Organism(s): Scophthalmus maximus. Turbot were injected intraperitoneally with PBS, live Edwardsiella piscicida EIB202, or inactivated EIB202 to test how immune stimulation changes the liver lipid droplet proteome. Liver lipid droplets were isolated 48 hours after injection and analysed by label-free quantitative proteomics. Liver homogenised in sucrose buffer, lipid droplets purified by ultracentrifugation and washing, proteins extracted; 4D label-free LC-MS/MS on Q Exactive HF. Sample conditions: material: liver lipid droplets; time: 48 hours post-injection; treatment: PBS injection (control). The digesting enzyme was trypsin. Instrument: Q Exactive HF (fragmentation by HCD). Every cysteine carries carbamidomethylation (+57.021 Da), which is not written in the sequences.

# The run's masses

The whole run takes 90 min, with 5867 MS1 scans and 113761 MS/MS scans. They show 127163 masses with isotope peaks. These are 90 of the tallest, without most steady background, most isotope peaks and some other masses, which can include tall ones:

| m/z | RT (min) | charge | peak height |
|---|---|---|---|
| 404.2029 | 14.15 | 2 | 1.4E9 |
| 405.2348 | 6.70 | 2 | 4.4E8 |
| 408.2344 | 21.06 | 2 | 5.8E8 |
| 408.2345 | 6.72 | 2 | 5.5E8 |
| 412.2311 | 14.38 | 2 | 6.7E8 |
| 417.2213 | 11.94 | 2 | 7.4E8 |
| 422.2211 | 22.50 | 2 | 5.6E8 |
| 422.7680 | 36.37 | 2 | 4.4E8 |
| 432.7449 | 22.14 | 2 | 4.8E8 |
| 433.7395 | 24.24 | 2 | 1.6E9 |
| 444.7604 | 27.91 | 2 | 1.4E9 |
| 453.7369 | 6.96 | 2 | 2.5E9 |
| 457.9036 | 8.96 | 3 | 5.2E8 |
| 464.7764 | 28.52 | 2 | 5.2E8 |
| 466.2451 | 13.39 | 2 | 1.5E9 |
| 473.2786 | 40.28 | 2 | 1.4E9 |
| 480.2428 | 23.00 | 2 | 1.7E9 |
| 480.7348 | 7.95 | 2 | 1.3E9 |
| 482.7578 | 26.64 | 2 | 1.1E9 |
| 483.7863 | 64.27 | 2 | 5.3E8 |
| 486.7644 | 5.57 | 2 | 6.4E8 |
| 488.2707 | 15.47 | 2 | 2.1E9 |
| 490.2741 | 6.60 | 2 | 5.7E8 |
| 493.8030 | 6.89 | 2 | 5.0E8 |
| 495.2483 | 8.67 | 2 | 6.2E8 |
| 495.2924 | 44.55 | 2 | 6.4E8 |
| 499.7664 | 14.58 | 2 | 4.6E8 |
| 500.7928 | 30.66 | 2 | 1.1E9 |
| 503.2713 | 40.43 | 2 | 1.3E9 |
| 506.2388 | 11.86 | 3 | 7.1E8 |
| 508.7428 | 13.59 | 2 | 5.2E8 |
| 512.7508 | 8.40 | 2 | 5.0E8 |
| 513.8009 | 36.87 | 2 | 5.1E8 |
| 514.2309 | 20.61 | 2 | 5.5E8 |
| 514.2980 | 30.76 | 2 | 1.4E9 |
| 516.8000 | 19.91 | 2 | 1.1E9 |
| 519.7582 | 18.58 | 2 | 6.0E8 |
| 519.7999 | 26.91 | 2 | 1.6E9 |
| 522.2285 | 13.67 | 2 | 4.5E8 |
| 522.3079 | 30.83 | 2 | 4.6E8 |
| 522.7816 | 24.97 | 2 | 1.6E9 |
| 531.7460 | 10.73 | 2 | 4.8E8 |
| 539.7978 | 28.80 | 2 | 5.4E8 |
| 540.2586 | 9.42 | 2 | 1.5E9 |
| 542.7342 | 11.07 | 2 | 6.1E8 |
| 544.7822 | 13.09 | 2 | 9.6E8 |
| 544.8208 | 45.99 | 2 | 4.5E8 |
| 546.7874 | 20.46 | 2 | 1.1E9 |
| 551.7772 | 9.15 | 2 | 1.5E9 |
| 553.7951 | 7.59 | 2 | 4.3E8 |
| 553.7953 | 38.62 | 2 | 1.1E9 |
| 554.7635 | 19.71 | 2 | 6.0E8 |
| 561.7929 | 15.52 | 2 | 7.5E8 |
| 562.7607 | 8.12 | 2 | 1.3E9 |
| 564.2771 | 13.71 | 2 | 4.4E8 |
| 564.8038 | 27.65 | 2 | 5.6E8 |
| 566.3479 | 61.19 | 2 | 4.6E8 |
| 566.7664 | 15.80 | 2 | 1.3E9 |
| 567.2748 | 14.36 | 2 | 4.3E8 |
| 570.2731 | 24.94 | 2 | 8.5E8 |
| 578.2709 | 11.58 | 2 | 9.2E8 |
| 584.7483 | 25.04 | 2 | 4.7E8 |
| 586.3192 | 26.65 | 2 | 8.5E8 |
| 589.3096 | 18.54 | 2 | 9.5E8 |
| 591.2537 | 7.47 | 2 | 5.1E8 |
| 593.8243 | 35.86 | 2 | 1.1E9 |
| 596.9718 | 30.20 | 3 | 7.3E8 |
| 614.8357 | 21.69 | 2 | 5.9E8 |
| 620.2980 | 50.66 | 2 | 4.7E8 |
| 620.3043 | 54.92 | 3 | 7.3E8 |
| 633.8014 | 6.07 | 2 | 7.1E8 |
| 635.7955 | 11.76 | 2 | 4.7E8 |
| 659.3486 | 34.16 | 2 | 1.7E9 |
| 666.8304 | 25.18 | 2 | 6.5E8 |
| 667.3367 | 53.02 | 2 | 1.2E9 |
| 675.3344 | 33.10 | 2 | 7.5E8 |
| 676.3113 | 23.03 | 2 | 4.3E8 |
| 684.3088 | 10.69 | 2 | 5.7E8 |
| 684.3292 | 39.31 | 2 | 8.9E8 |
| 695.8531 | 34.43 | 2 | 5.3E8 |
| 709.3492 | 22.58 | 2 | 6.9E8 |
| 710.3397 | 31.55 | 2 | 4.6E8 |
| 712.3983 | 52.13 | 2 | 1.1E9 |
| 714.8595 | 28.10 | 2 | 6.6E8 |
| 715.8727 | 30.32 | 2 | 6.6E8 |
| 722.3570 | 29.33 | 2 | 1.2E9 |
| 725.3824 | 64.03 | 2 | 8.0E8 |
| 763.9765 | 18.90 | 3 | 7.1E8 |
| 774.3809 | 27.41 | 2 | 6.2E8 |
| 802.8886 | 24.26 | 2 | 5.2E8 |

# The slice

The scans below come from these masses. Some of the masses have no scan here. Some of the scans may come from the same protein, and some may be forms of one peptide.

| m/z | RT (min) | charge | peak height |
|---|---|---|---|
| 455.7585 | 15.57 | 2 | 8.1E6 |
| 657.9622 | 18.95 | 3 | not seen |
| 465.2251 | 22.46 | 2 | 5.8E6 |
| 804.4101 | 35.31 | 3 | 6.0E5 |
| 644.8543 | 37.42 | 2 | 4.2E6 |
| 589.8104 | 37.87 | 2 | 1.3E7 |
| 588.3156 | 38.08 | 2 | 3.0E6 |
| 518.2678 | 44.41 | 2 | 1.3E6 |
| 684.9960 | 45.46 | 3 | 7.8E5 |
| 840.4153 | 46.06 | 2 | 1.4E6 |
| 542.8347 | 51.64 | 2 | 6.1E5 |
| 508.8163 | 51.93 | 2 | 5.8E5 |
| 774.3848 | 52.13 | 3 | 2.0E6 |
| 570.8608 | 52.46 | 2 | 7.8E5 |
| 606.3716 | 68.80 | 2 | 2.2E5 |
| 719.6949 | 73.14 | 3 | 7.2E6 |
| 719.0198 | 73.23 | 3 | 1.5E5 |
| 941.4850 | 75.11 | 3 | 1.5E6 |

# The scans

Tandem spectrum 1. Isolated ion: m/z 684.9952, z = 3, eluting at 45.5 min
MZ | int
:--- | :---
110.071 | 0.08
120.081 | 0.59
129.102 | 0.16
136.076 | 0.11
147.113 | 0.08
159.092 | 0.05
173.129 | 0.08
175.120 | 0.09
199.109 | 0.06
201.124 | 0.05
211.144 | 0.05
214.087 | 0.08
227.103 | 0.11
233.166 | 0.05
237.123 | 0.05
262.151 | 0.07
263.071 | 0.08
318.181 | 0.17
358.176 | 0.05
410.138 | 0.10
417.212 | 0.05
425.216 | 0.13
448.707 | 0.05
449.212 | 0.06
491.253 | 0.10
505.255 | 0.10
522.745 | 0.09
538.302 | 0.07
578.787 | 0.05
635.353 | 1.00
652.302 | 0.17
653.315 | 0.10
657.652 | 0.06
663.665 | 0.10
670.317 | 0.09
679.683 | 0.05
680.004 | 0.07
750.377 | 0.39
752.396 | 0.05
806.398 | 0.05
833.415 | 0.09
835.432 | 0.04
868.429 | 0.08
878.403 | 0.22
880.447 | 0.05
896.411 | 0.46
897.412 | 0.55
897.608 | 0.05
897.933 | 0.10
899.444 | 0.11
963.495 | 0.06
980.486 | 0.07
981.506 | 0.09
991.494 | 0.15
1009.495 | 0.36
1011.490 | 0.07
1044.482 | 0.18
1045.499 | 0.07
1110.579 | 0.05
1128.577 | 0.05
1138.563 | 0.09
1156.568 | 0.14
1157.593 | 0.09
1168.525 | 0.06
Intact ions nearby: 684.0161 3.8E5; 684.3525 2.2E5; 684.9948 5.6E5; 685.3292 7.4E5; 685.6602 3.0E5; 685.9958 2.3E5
Assignment: EEGRPTPELFM(ox)DPLYSR (confidence 0.99)
Protein: Peroxisomal carnitine O-octanoyltransferase (SMAX5B_011987, A0A2U9AYA1)
Peak identities: imm. F 120.08 | imm. Y 136.08 | y1 175.12 | int(PT) 199.11 | int(PL) 211.14 | int(PE) 227.10 | y2 262.15 | int(M(ox)D) 263.07 | y5++ 318.18 | int(FM(ox)D) 410.14 | y7-CH4SO++ 417.21 | y3 425.22 | b8++ 448.71 | y7++ 449.21 | b9++ 505.26 | y8++ 522.75 | y4 538.30 | b10++ 578.79 | y5 635.35 | b11++ 652.30 | precursor-CH4SO+++ 663.67 | b6 670.32 | y6 750.38 | y7-CH4SO 833.42 | b8-H2O 878.40 | b8 896.41 | y7 897.41 | y8-CH4SO 980.49 | a9 981.51 | b9-H2O 991.49 | b9 1009.50 | y8 1044.48 | a10 1128.58 | b10-H2O 1138.56 | b10 1156.57

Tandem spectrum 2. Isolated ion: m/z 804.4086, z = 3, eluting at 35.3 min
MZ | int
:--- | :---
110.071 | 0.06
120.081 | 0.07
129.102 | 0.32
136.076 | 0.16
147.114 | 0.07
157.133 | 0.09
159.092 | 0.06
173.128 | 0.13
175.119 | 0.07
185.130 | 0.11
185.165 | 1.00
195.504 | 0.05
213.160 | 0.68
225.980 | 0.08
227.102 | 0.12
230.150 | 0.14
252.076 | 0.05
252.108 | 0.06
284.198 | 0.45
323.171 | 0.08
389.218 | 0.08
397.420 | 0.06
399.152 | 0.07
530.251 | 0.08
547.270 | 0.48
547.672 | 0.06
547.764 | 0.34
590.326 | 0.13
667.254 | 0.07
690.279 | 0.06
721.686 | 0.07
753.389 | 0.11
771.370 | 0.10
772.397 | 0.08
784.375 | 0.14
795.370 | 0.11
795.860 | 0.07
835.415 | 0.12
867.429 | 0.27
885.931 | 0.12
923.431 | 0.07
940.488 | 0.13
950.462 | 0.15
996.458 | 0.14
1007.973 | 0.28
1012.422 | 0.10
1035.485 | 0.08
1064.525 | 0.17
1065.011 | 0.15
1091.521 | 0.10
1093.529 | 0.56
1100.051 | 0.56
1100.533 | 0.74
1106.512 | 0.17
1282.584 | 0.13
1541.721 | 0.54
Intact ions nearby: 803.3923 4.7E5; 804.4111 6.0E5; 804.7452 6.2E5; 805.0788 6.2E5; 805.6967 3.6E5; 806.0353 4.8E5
Assignment: VIALDETKPYSTPENYTNVTR (confidence 0.99)
Protein: Peroxisomal carnitine O-octanoyltransferase (SMAX5B_011987, A0A2U9AYA1)
Peak identities: imm. Y 136.08 | int(IA-CO) 157.13 | y1 175.12 | int(IA) 185.13 | a2 185.17 | b2 213.16 | int(PE) 227.10 | int(TK) 230.15 | b3 284.20 | int(KPY) 389.22 | y9++ 547.27 | y5 590.33 | y6 753.39 | y13++ 771.37 | y14++ 835.42 | y7 867.43 | y15++ 885.93 | y16++ 950.46 | y8 996.46 | y17++ 1007.97 | y18++ 1064.53 | y19-NH3++ 1091.52 | y9 1093.53 | y19++ 1100.05 | y13 1541.72

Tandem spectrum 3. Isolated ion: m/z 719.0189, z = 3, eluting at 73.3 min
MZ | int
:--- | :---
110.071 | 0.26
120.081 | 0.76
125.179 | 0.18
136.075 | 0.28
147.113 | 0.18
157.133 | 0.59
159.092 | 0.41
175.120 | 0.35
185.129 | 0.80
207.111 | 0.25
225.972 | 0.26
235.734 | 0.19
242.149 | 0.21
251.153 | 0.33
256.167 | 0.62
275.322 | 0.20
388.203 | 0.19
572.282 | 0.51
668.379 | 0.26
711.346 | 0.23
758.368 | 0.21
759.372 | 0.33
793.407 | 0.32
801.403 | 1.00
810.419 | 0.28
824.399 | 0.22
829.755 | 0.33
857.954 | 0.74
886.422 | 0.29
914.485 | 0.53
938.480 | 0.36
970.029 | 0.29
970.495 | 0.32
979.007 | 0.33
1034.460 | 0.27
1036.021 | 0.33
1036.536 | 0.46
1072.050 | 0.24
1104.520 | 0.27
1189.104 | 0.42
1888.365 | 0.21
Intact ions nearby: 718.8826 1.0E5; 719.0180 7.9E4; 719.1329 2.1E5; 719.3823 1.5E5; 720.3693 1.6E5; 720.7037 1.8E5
Assignment: LHPDTFVQLAM(ox)QWAYYR (confidence 0.98)
Protein: Peroxisomal carnitine O-octanoyltransferase (SMAX5B_011987, A0A2U9AYA1)
Peak identities: imm. H 110.07 | imm. F 120.08 | imm. Y 136.08 | imm. W 159.09 | y1 175.12 | b2 251.15 | y4 572.28 | b6 711.35 | y5 758.37 | b7 810.42 | y6 886.42 | b8 938.48

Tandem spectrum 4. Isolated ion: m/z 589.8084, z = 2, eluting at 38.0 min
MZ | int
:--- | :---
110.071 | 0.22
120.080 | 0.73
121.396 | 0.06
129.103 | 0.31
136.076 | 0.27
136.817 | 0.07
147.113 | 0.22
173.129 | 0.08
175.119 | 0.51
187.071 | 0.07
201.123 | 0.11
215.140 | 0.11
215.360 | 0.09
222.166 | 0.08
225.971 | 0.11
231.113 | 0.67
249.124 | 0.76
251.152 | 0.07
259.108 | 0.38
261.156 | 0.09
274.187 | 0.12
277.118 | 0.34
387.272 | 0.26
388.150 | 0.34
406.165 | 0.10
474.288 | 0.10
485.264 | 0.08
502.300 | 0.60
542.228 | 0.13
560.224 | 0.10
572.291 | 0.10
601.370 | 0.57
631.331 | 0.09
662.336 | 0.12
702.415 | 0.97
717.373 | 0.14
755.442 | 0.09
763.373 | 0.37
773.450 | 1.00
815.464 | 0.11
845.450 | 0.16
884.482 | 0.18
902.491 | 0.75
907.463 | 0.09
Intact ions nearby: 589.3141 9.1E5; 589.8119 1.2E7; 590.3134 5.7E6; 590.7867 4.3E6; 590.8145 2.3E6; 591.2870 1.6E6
Assignment: EFEATVDIVR (confidence 0.99)
Protein: Peroxisomal carnitine O-octanoyltransferase (SMAX5B_011987, A0A2U9AYA1)
Peak identities: imm. F 120.08 | int(TV-CO) 173.13 | y1 175.12 | int(TV) 201.12 | a2 249.12 | b2-H2O 259.11 | y2 274.19 | b2 277.12 | y3 387.27 | b3-H2O 388.15 | b3 406.17 | y4 502.30 | y5 601.37 | y6 702.42 | y7-H2O 755.44 | y7 773.45 | y8-H2O 884.48 | y8 902.49

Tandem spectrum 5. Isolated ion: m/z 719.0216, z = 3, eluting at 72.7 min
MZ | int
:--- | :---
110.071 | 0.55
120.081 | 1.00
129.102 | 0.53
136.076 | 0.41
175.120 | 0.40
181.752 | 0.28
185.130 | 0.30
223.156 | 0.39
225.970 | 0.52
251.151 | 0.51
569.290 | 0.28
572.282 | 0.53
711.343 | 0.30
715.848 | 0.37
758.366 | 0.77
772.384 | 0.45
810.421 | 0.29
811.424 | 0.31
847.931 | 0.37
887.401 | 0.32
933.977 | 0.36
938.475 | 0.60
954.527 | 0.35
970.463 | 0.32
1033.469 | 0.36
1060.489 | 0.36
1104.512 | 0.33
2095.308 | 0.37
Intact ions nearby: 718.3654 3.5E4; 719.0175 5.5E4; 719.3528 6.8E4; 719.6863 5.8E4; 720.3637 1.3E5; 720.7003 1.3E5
The same precursor as scan 3. Recurring here: scan 3's b2, b6, b7, b8, y1, y4 and y5.
Assignment: LHPDTFVQLAM(ox)QWAYYR (confidence 0.99)
Protein: Peroxisomal carnitine O-octanoyltransferase (SMAX5B_011987, A0A2U9AYA1)
Peak identities: imm. H 110.07 | imm. F 120.08 | imm. Y 136.08 | y1 175.12 | int(LA) 185.13 | a2 223.16 | b2 251.15 | y4 572.28 | b6 711.34 | y5 758.37 | b7 810.42 | b8 938.48 | y7 1033.47 | y8 1104.51

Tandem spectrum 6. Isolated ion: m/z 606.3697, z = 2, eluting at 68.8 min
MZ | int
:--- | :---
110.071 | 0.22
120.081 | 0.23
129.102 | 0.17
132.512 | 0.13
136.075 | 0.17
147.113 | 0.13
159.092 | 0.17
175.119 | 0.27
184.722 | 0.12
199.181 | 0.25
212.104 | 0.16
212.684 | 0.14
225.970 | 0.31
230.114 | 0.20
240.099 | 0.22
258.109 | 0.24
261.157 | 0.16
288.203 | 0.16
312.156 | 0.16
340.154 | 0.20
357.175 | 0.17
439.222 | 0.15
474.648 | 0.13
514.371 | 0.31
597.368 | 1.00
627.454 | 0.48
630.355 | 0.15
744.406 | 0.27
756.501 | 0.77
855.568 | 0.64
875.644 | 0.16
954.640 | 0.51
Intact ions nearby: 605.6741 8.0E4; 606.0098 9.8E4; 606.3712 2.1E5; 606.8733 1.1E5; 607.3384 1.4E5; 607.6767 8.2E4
Assignment: QEVVELLLLR (confidence 0.99)
Protein: Putative ankyrin repeat and KH domain-containing protein 1 (SMAX5B_018977, A0A2U9CBM1)
Peak identities: y1 175.12 | a2 230.11 | b2-H2O 240.10 | b2 258.11 | y2 288.20 | b3-NH3 340.15 | b3 357.18 | b4-NH3 439.22 | y4 514.37 | precursor-H2O++ 597.37 | y5 627.45 | y6 756.50 | y7 855.57 | y8 954.64

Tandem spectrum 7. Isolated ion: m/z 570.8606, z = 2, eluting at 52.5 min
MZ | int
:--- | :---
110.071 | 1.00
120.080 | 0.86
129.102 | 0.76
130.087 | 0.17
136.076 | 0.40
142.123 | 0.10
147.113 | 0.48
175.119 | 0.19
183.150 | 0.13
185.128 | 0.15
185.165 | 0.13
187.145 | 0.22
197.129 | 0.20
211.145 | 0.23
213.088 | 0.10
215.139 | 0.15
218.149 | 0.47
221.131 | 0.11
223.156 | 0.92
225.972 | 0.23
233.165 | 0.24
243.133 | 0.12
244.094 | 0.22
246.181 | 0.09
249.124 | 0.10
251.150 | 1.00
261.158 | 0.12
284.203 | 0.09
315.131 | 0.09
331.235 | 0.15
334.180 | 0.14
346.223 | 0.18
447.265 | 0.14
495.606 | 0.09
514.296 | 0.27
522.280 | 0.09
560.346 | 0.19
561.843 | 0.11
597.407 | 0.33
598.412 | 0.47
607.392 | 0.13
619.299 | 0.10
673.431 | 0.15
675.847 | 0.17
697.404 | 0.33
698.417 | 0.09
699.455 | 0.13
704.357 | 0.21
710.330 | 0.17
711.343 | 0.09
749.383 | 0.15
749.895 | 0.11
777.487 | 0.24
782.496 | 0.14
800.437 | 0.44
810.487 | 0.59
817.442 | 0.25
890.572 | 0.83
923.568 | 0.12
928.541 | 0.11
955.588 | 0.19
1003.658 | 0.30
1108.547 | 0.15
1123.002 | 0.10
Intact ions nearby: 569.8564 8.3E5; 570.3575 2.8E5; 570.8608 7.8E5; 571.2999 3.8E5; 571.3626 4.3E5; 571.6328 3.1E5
Assignment: HLLGLYLIAK (confidence 0.99)
Protein: Peroxisomal carnitine O-octanoyltransferase (SMAX5B_011987, A0A2U9AYA1)
Peak identities: imm. H 110.07 | y1-H2O 129.10 | y1-NH3 130.09 | imm. Y 136.08 | y1 147.11 | int(IA) 185.13 | y2 218.15 | a2 223.16 | b2 251.15 | y3 331.24 | b3-H2O 346.22 | b6 697.40 | y7 777.49 | a7 782.50 | b7 810.49 | y8 890.57 | b8 923.57 | y9 1003.66

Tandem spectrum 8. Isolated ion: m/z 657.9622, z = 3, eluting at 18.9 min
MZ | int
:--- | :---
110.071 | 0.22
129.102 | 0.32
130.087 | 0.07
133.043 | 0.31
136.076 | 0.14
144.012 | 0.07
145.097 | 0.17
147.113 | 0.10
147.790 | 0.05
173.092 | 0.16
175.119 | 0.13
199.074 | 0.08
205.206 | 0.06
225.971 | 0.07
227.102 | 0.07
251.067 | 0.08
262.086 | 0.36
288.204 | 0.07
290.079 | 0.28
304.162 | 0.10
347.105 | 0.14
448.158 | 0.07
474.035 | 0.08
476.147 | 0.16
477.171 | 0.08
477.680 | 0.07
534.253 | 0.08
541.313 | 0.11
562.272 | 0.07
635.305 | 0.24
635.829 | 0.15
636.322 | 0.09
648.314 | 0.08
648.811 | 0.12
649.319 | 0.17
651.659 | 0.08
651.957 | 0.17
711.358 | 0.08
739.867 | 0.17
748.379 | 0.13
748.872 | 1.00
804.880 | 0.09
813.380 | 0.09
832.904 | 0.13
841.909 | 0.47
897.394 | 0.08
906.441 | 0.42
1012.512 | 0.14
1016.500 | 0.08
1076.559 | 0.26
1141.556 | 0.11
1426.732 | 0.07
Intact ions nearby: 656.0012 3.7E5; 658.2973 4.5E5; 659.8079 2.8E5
Assignment: CEGEPEGHGLSALTTEER (confidence 0.99)
Protein: Peroxisomal carnitine O-octanoyltransferase (SMAX5B_011987, A0A2U9AYA1)
Peak identities: imm. H 110.07 | a1 133.04 | y1 175.12 | int(EP) 227.10 | a2 262.09 | b2 290.08 | y2 304.16 | b3 347.11 | b4 476.15 | b9++ 477.17 | y4 534.25 | y5 635.31 | y12++ 635.83 | precursor-H2O+++ 651.96 | y14-H2O++ 739.87 | y6 748.38 | y14++ 748.87 | y15-NH3++ 804.88 | y15++ 813.38 | y16-H2O++ 832.90 | y16++ 841.91 | y8 906.44 | y10 1076.56

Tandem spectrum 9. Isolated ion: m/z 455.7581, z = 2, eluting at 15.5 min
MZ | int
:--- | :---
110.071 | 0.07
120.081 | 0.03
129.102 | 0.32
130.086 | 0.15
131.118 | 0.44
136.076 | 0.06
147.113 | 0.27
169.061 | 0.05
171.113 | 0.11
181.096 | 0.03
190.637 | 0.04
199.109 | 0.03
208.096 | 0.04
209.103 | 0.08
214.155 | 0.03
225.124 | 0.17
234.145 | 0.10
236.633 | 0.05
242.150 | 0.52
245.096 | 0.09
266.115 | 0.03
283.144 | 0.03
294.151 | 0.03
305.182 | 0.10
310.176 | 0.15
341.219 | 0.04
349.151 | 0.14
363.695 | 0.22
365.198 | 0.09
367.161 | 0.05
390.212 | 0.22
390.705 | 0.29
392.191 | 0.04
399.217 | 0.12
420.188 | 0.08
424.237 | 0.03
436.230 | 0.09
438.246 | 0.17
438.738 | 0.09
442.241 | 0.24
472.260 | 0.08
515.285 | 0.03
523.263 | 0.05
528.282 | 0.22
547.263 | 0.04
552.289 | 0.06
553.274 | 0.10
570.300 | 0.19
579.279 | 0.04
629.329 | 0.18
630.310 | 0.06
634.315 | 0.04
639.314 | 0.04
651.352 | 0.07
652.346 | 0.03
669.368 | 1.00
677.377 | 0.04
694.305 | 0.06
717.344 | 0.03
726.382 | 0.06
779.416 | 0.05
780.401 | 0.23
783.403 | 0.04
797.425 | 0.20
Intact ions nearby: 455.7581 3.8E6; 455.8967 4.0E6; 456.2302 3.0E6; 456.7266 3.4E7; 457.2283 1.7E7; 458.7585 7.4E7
Assignment: not identified

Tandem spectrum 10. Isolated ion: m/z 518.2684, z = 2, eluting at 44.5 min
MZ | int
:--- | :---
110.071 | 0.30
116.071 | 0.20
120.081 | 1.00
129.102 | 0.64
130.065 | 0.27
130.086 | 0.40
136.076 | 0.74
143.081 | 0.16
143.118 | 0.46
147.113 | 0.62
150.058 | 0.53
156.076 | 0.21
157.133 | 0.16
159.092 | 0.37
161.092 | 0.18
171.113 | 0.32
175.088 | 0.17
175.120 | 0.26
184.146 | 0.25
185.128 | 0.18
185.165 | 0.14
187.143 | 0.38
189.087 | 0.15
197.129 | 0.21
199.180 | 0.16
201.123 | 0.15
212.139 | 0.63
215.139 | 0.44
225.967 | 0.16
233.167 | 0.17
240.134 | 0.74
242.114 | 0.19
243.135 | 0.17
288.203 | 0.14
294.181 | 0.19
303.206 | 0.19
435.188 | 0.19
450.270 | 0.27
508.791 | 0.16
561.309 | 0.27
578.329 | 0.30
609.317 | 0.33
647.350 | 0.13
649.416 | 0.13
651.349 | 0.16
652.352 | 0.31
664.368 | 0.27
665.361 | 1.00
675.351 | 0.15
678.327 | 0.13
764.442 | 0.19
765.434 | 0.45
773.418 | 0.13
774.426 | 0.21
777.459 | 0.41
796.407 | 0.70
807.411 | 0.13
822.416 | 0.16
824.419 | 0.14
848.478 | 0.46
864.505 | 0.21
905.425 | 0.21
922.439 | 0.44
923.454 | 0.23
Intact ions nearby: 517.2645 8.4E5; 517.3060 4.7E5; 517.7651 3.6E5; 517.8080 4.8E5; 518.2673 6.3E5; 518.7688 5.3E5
Assignment: unassigned

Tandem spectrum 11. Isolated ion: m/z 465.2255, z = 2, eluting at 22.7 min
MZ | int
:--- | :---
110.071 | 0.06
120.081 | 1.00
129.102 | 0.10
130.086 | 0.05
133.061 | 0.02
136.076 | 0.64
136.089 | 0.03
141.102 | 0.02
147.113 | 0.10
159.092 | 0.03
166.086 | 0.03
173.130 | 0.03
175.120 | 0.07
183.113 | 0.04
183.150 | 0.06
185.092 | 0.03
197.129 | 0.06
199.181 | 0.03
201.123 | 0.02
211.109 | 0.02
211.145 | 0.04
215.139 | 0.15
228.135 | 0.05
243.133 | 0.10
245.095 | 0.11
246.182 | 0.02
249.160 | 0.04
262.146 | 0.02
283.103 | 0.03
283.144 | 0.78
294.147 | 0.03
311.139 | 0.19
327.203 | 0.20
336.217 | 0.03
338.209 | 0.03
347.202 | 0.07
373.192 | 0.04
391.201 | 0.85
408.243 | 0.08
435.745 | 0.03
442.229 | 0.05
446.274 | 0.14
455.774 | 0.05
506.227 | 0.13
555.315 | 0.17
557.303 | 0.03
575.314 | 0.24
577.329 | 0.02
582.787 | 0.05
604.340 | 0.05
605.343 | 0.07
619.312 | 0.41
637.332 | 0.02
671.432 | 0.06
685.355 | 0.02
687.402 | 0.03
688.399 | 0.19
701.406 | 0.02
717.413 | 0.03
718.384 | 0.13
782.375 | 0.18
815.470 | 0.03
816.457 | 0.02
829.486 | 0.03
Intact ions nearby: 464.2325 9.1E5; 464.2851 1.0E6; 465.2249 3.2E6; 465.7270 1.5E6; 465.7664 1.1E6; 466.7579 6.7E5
Assignment: FYIDPM(ox)K (confidence 0.99)
Protein: H/ACA ribonucleoprotein complex subunit (gar1, A0A8D3DK01)
Peak identities: imm. F 120.08 | y1-H2O 129.10 | y1-NH3 130.09 | imm. Y 136.08 | y1 147.11 | int(PM(ox)) 245.10 | a2 283.14 | y2 294.15 | b2 311.14 | y3-CH4SO 327.20 | y3-H2O 373.19 | y3 391.20 | y4-CH4SO 442.23 | y4 506.23 | y5-CH4SO 555.32 | y5 619.31 | y6 782.38

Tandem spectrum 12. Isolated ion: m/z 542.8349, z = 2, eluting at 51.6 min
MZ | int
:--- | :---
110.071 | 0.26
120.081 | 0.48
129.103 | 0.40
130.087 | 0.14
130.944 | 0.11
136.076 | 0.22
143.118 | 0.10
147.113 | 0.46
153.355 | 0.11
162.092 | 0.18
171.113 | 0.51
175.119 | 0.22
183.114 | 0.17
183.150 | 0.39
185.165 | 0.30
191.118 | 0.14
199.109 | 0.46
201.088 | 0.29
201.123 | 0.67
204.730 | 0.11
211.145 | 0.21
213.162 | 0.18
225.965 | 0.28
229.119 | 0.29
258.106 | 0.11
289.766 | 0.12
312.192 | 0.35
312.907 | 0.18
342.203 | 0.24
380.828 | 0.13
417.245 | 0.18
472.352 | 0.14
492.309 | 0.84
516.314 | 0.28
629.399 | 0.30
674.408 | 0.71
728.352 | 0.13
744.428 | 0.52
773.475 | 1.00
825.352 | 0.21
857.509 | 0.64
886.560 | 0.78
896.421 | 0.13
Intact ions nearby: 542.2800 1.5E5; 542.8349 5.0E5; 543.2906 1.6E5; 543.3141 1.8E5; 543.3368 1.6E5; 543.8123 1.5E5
Assignment: TPLVSDLLVK (confidence 0.98)
Protein: Galactosylgalactosylxylosylprotein 3-beta-glucuronosyltransferase (b3gat3, A0A8D3BZ40)
Peak identities: y1-H2O 129.10 | y1-NH3 130.09 | y1 147.11 | a2 171.11 | b2 199.11 | b3 312.19 | y4 472.35 | y9++ 492.31 | y6 674.41 | y7 773.48 | y8 886.56
Likely co-fragmented peptide: EVIDLVLER, charge 2, m/z 543.31; its peaks: y1 175.12 | b2 229.12 | b3 342.20 | y3 417.25 | y4 516.31 | y5 629.40 | y6 744.43 | y7 857.51

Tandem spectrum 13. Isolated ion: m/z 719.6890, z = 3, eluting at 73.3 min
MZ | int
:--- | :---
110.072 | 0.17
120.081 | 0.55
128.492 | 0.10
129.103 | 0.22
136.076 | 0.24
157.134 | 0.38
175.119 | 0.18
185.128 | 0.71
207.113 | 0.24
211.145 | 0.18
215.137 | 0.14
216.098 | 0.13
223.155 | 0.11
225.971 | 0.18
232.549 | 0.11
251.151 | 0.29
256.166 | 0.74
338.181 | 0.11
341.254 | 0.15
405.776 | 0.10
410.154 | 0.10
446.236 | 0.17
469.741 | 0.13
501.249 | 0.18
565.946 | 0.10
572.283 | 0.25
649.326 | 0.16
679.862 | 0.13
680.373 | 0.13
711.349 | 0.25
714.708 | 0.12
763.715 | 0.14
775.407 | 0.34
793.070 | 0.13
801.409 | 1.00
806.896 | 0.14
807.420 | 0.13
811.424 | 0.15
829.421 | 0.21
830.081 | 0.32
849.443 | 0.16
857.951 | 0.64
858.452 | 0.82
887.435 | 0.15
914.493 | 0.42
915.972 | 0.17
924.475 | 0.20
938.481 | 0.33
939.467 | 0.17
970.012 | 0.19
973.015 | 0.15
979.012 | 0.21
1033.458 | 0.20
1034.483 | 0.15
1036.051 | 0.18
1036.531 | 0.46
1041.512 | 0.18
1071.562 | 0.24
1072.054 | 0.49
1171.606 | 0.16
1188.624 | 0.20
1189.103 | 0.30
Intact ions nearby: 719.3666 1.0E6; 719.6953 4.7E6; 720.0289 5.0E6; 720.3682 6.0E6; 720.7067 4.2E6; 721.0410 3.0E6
Assignment: LHPDTFVQLAM(ox)QWAYYR selected as M+2 (confidence 0.98)
Protein: Peroxisomal carnitine O-octanoyltransferase (SMAX5B_011987, A0A2U9AYA1)
Peak identities: imm. H 110.07 | imm. F 120.08 | imm. Y 136.08 | y1 175.12 | a2 223.16 | b2 251.15 | y2 338.18 | b8++ 469.74 | y3 501.25 | y4 572.28 | b6 711.35 | b8 938.48 | y7 1033.46

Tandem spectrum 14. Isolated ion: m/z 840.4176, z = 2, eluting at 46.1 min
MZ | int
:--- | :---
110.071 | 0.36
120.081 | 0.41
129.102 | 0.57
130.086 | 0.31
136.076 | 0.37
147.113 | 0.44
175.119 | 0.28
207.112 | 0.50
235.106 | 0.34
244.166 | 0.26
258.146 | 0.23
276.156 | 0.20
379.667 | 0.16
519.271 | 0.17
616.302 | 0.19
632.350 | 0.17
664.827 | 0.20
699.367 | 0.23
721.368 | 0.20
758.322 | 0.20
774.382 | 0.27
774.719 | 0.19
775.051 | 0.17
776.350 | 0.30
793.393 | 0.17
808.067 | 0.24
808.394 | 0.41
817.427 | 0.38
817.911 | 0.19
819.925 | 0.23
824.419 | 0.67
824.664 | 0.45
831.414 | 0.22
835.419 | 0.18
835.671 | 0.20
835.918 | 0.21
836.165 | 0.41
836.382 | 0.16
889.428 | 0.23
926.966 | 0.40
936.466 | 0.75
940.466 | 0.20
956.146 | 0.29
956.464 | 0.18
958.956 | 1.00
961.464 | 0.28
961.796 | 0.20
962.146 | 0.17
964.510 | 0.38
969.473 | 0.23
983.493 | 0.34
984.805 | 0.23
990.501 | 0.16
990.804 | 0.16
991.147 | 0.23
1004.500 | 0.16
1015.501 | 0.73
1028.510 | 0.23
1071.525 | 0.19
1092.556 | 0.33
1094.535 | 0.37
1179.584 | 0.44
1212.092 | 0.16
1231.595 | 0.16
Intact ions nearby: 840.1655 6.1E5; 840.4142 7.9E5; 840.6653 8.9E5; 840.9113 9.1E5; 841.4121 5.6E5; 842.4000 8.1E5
Assignment: none found

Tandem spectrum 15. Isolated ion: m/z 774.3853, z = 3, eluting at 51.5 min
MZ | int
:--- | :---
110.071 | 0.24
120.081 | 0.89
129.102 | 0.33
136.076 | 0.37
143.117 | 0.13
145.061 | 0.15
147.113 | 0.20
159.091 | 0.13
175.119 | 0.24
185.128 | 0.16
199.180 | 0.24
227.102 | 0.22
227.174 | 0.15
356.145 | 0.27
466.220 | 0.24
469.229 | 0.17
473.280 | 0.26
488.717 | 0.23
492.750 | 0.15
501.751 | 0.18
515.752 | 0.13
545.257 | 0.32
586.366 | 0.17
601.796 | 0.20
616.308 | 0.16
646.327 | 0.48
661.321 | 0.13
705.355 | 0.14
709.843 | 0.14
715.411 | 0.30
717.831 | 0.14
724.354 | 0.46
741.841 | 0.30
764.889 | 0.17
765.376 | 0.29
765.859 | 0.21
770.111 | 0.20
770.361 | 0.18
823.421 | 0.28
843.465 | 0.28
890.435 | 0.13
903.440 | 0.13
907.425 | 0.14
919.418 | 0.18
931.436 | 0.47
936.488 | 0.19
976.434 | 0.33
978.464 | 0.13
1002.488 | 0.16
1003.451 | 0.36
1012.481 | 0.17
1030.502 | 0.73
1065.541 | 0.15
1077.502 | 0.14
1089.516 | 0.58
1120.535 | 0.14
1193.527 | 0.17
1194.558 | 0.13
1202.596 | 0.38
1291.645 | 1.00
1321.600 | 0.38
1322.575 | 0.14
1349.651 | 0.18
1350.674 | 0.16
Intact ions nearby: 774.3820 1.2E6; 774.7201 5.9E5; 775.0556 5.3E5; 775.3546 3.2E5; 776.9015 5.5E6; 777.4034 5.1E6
Assignment: GSDTVRPM(ox)AVPEELVFTVDDK (confidence 0.90)
Protein: Peroxisomal carnitine O-octanoyltransferase (SMAX5B_011987, A0A2U9AYA1)
Peak identities: imm. F 120.08 | y1-H2O 129.10 | b2 145.06 | y1 147.11 | int(PEE) 356.15 | b9++ 466.22 | int(PEEL) 469.23 | b10++ 515.75 | b6 616.31 | y11++ 646.33 | y6 724.35 | y7 823.42 | a9 903.44 | b9 931.44 | b10-H2O 1012.48 | b10 1030.50 | y9 1065.54 | y11 1291.65

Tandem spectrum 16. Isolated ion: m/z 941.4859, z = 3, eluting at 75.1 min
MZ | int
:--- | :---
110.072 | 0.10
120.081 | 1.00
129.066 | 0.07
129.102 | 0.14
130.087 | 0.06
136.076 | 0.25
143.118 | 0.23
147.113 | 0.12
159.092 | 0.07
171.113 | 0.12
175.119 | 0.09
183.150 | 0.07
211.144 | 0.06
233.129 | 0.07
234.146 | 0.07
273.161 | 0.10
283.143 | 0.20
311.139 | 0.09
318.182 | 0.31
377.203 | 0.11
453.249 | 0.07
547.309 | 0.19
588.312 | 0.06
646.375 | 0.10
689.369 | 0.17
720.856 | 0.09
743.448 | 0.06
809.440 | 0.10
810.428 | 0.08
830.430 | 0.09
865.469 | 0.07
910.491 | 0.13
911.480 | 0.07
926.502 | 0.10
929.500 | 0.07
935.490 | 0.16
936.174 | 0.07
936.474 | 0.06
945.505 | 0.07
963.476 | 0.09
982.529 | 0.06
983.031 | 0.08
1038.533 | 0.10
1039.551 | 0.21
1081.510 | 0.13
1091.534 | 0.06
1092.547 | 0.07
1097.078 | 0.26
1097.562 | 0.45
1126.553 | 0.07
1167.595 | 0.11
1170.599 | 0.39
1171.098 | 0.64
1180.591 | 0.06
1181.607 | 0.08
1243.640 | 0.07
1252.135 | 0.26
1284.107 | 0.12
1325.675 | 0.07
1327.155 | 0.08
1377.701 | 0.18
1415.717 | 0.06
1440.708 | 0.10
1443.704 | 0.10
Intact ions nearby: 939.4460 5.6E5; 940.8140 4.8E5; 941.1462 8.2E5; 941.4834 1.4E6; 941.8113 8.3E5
Assignment: no peptide assigned
A peptide near this m/z would explain some peaks: GLFYFDNSFRPVPLEQTYVGITEK, charge 3, m/z 940.81; its peaks: y1 147.11 | b2 171.11 | b3 318.18 | y3 377.20 | y5 547.31 | y6 646.38 | y7 809.44 | y8 910.49 | y10 1167.60 | b12 1443.70

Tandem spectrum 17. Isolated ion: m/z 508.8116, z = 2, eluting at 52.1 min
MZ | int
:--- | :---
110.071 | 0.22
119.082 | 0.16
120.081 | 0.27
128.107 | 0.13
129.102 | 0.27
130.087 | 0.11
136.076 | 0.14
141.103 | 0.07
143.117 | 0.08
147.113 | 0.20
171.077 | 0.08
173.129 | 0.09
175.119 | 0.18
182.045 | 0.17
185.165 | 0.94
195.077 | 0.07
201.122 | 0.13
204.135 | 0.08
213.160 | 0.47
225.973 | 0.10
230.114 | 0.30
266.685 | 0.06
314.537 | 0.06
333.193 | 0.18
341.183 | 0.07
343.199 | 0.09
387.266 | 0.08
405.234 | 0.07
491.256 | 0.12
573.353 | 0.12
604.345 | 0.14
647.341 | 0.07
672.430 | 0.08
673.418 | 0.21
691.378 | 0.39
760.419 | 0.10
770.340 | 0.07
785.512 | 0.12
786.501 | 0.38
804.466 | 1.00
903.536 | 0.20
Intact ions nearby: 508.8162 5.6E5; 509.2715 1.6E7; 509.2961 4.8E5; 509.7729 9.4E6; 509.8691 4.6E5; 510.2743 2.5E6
Assignment: IVISISAWK (confidence 0.99)
Protein: Peroxisomal carnitine O-octanoyltransferase (SMAX5B_011987, A0A2U9AYA1)
Peak identities: y1-H2O 129.10 | y1-NH3 130.09 | y1 147.11 | int(IS-CO) 173.13 | a2 185.17 | int(IS) 201.12 | b2 213.16 | y2 333.19 | y4 491.26 | y5 604.35 | y6 691.38 | y7 804.47 | y8 903.54

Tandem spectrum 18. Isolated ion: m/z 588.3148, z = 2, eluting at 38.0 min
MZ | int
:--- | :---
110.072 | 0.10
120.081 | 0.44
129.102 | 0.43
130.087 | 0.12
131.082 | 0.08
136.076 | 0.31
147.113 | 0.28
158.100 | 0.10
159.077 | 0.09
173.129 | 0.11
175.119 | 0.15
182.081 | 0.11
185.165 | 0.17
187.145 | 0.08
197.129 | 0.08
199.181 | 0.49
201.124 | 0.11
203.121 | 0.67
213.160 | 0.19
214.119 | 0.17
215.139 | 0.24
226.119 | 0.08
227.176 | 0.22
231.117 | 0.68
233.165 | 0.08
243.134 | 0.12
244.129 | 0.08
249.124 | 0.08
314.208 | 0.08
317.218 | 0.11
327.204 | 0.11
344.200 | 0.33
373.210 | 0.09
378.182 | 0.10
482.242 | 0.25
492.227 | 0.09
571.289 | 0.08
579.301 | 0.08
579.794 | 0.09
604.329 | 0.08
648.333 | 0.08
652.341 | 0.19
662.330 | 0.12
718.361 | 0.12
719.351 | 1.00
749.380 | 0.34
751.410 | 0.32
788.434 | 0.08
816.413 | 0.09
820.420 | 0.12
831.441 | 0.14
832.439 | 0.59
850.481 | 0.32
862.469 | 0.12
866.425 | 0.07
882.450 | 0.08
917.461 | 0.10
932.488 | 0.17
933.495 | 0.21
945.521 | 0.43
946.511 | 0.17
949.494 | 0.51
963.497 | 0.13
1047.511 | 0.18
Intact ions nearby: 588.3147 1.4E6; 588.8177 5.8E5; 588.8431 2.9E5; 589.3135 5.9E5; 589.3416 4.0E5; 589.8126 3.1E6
Assignment: KDTIFNYFK (confidence 0.90)
Protein: Peroxisomal carnitine O-octanoyltransferase (SMAX5B_011987, A0A2U9AYA1)
Peak identities: imm. F 120.08 | y1-H2O 129.10 | y1-NH3 130.09 | imm. Y 136.08 | y1 147.11 | b2-H2O 226.12 | b2 244.13 | y4 571.29 | precursor-H2O++ 579.30 | precursor-NH3++ 579.79 | y5 718.36 | y6 831.44 | y7 932.49 | y8 1047.51

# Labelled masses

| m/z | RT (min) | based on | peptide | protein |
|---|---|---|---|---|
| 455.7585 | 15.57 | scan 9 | unassigned | - |
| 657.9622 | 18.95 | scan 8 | CEGEPEGHGLSALTTEER | Peroxisomal carnitine O-octanoyltransferase (A0A2U9AYA1) |
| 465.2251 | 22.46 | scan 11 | FYIDPM(ox)K | gar1 |
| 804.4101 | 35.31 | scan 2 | VIALDETKPYSTPENYTNVTR | Peroxisomal carnitine O-octanoyltransferase (A0A2U9AYA1) |
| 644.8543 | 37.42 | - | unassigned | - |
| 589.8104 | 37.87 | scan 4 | EFEATVDIVR | Peroxisomal carnitine O-octanoyltransferase (A0A2U9AYA1) |
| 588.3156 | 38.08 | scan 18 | KDTIFNYFK | Peroxisomal carnitine O-octanoyltransferase (A0A2U9AYA1) |
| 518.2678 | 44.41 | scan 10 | unassigned | - |
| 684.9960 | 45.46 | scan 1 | EEGRPTPELFM(ox)DPLYSR | Peroxisomal carnitine O-octanoyltransferase (A0A2U9AYA1) |
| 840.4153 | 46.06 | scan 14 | unassigned | - |
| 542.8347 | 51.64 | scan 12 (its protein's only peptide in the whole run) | TPLVSDLLVK | b3gat3 (rests on one peptide) |
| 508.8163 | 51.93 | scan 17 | IVISISAWK | Peroxisomal carnitine O-octanoyltransferase (A0A2U9AYA1) |
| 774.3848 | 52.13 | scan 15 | GSDTVRPM(ox)AVPEELVFTVDDK | Peroxisomal carnitine O-octanoyltransferase (A0A2U9AYA1) |
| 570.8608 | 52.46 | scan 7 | HLLGLYLIAK | Peroxisomal carnitine O-octanoyltransferase (A0A2U9AYA1) |
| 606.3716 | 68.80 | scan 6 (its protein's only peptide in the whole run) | QEVVELLLLR | Putative ankyrin repeat and KH domain-containing protein 1 (A0A2U9CBM1) (rests on one peptide) |
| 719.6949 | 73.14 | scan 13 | LHPDTFVQLAM(ox)QWAYYR selected as M+2 | Peroxisomal carnitine O-octanoyltransferase (A0A2U9AYA1) |
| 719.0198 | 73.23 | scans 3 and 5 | LHPDTFVQLAM(ox)QWAYYR | Peroxisomal carnitine O-octanoyltransferase (A0A2U9AYA1) |
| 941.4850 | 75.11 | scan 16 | unassigned | - |

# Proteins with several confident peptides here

- Scans 1, 2, 3, 4, 5, 7, 8, 13, 15, 17 and 18: 9 peptides of Peroxisomal carnitine O-octanoyltransferase (SMAX5B_011987, A0A2U9AYA1). These scans cover residues 47-56, 173-181, 228-245, 275-295, 355-375, 414-430, 506-532 and 574-582 of its 612 residues.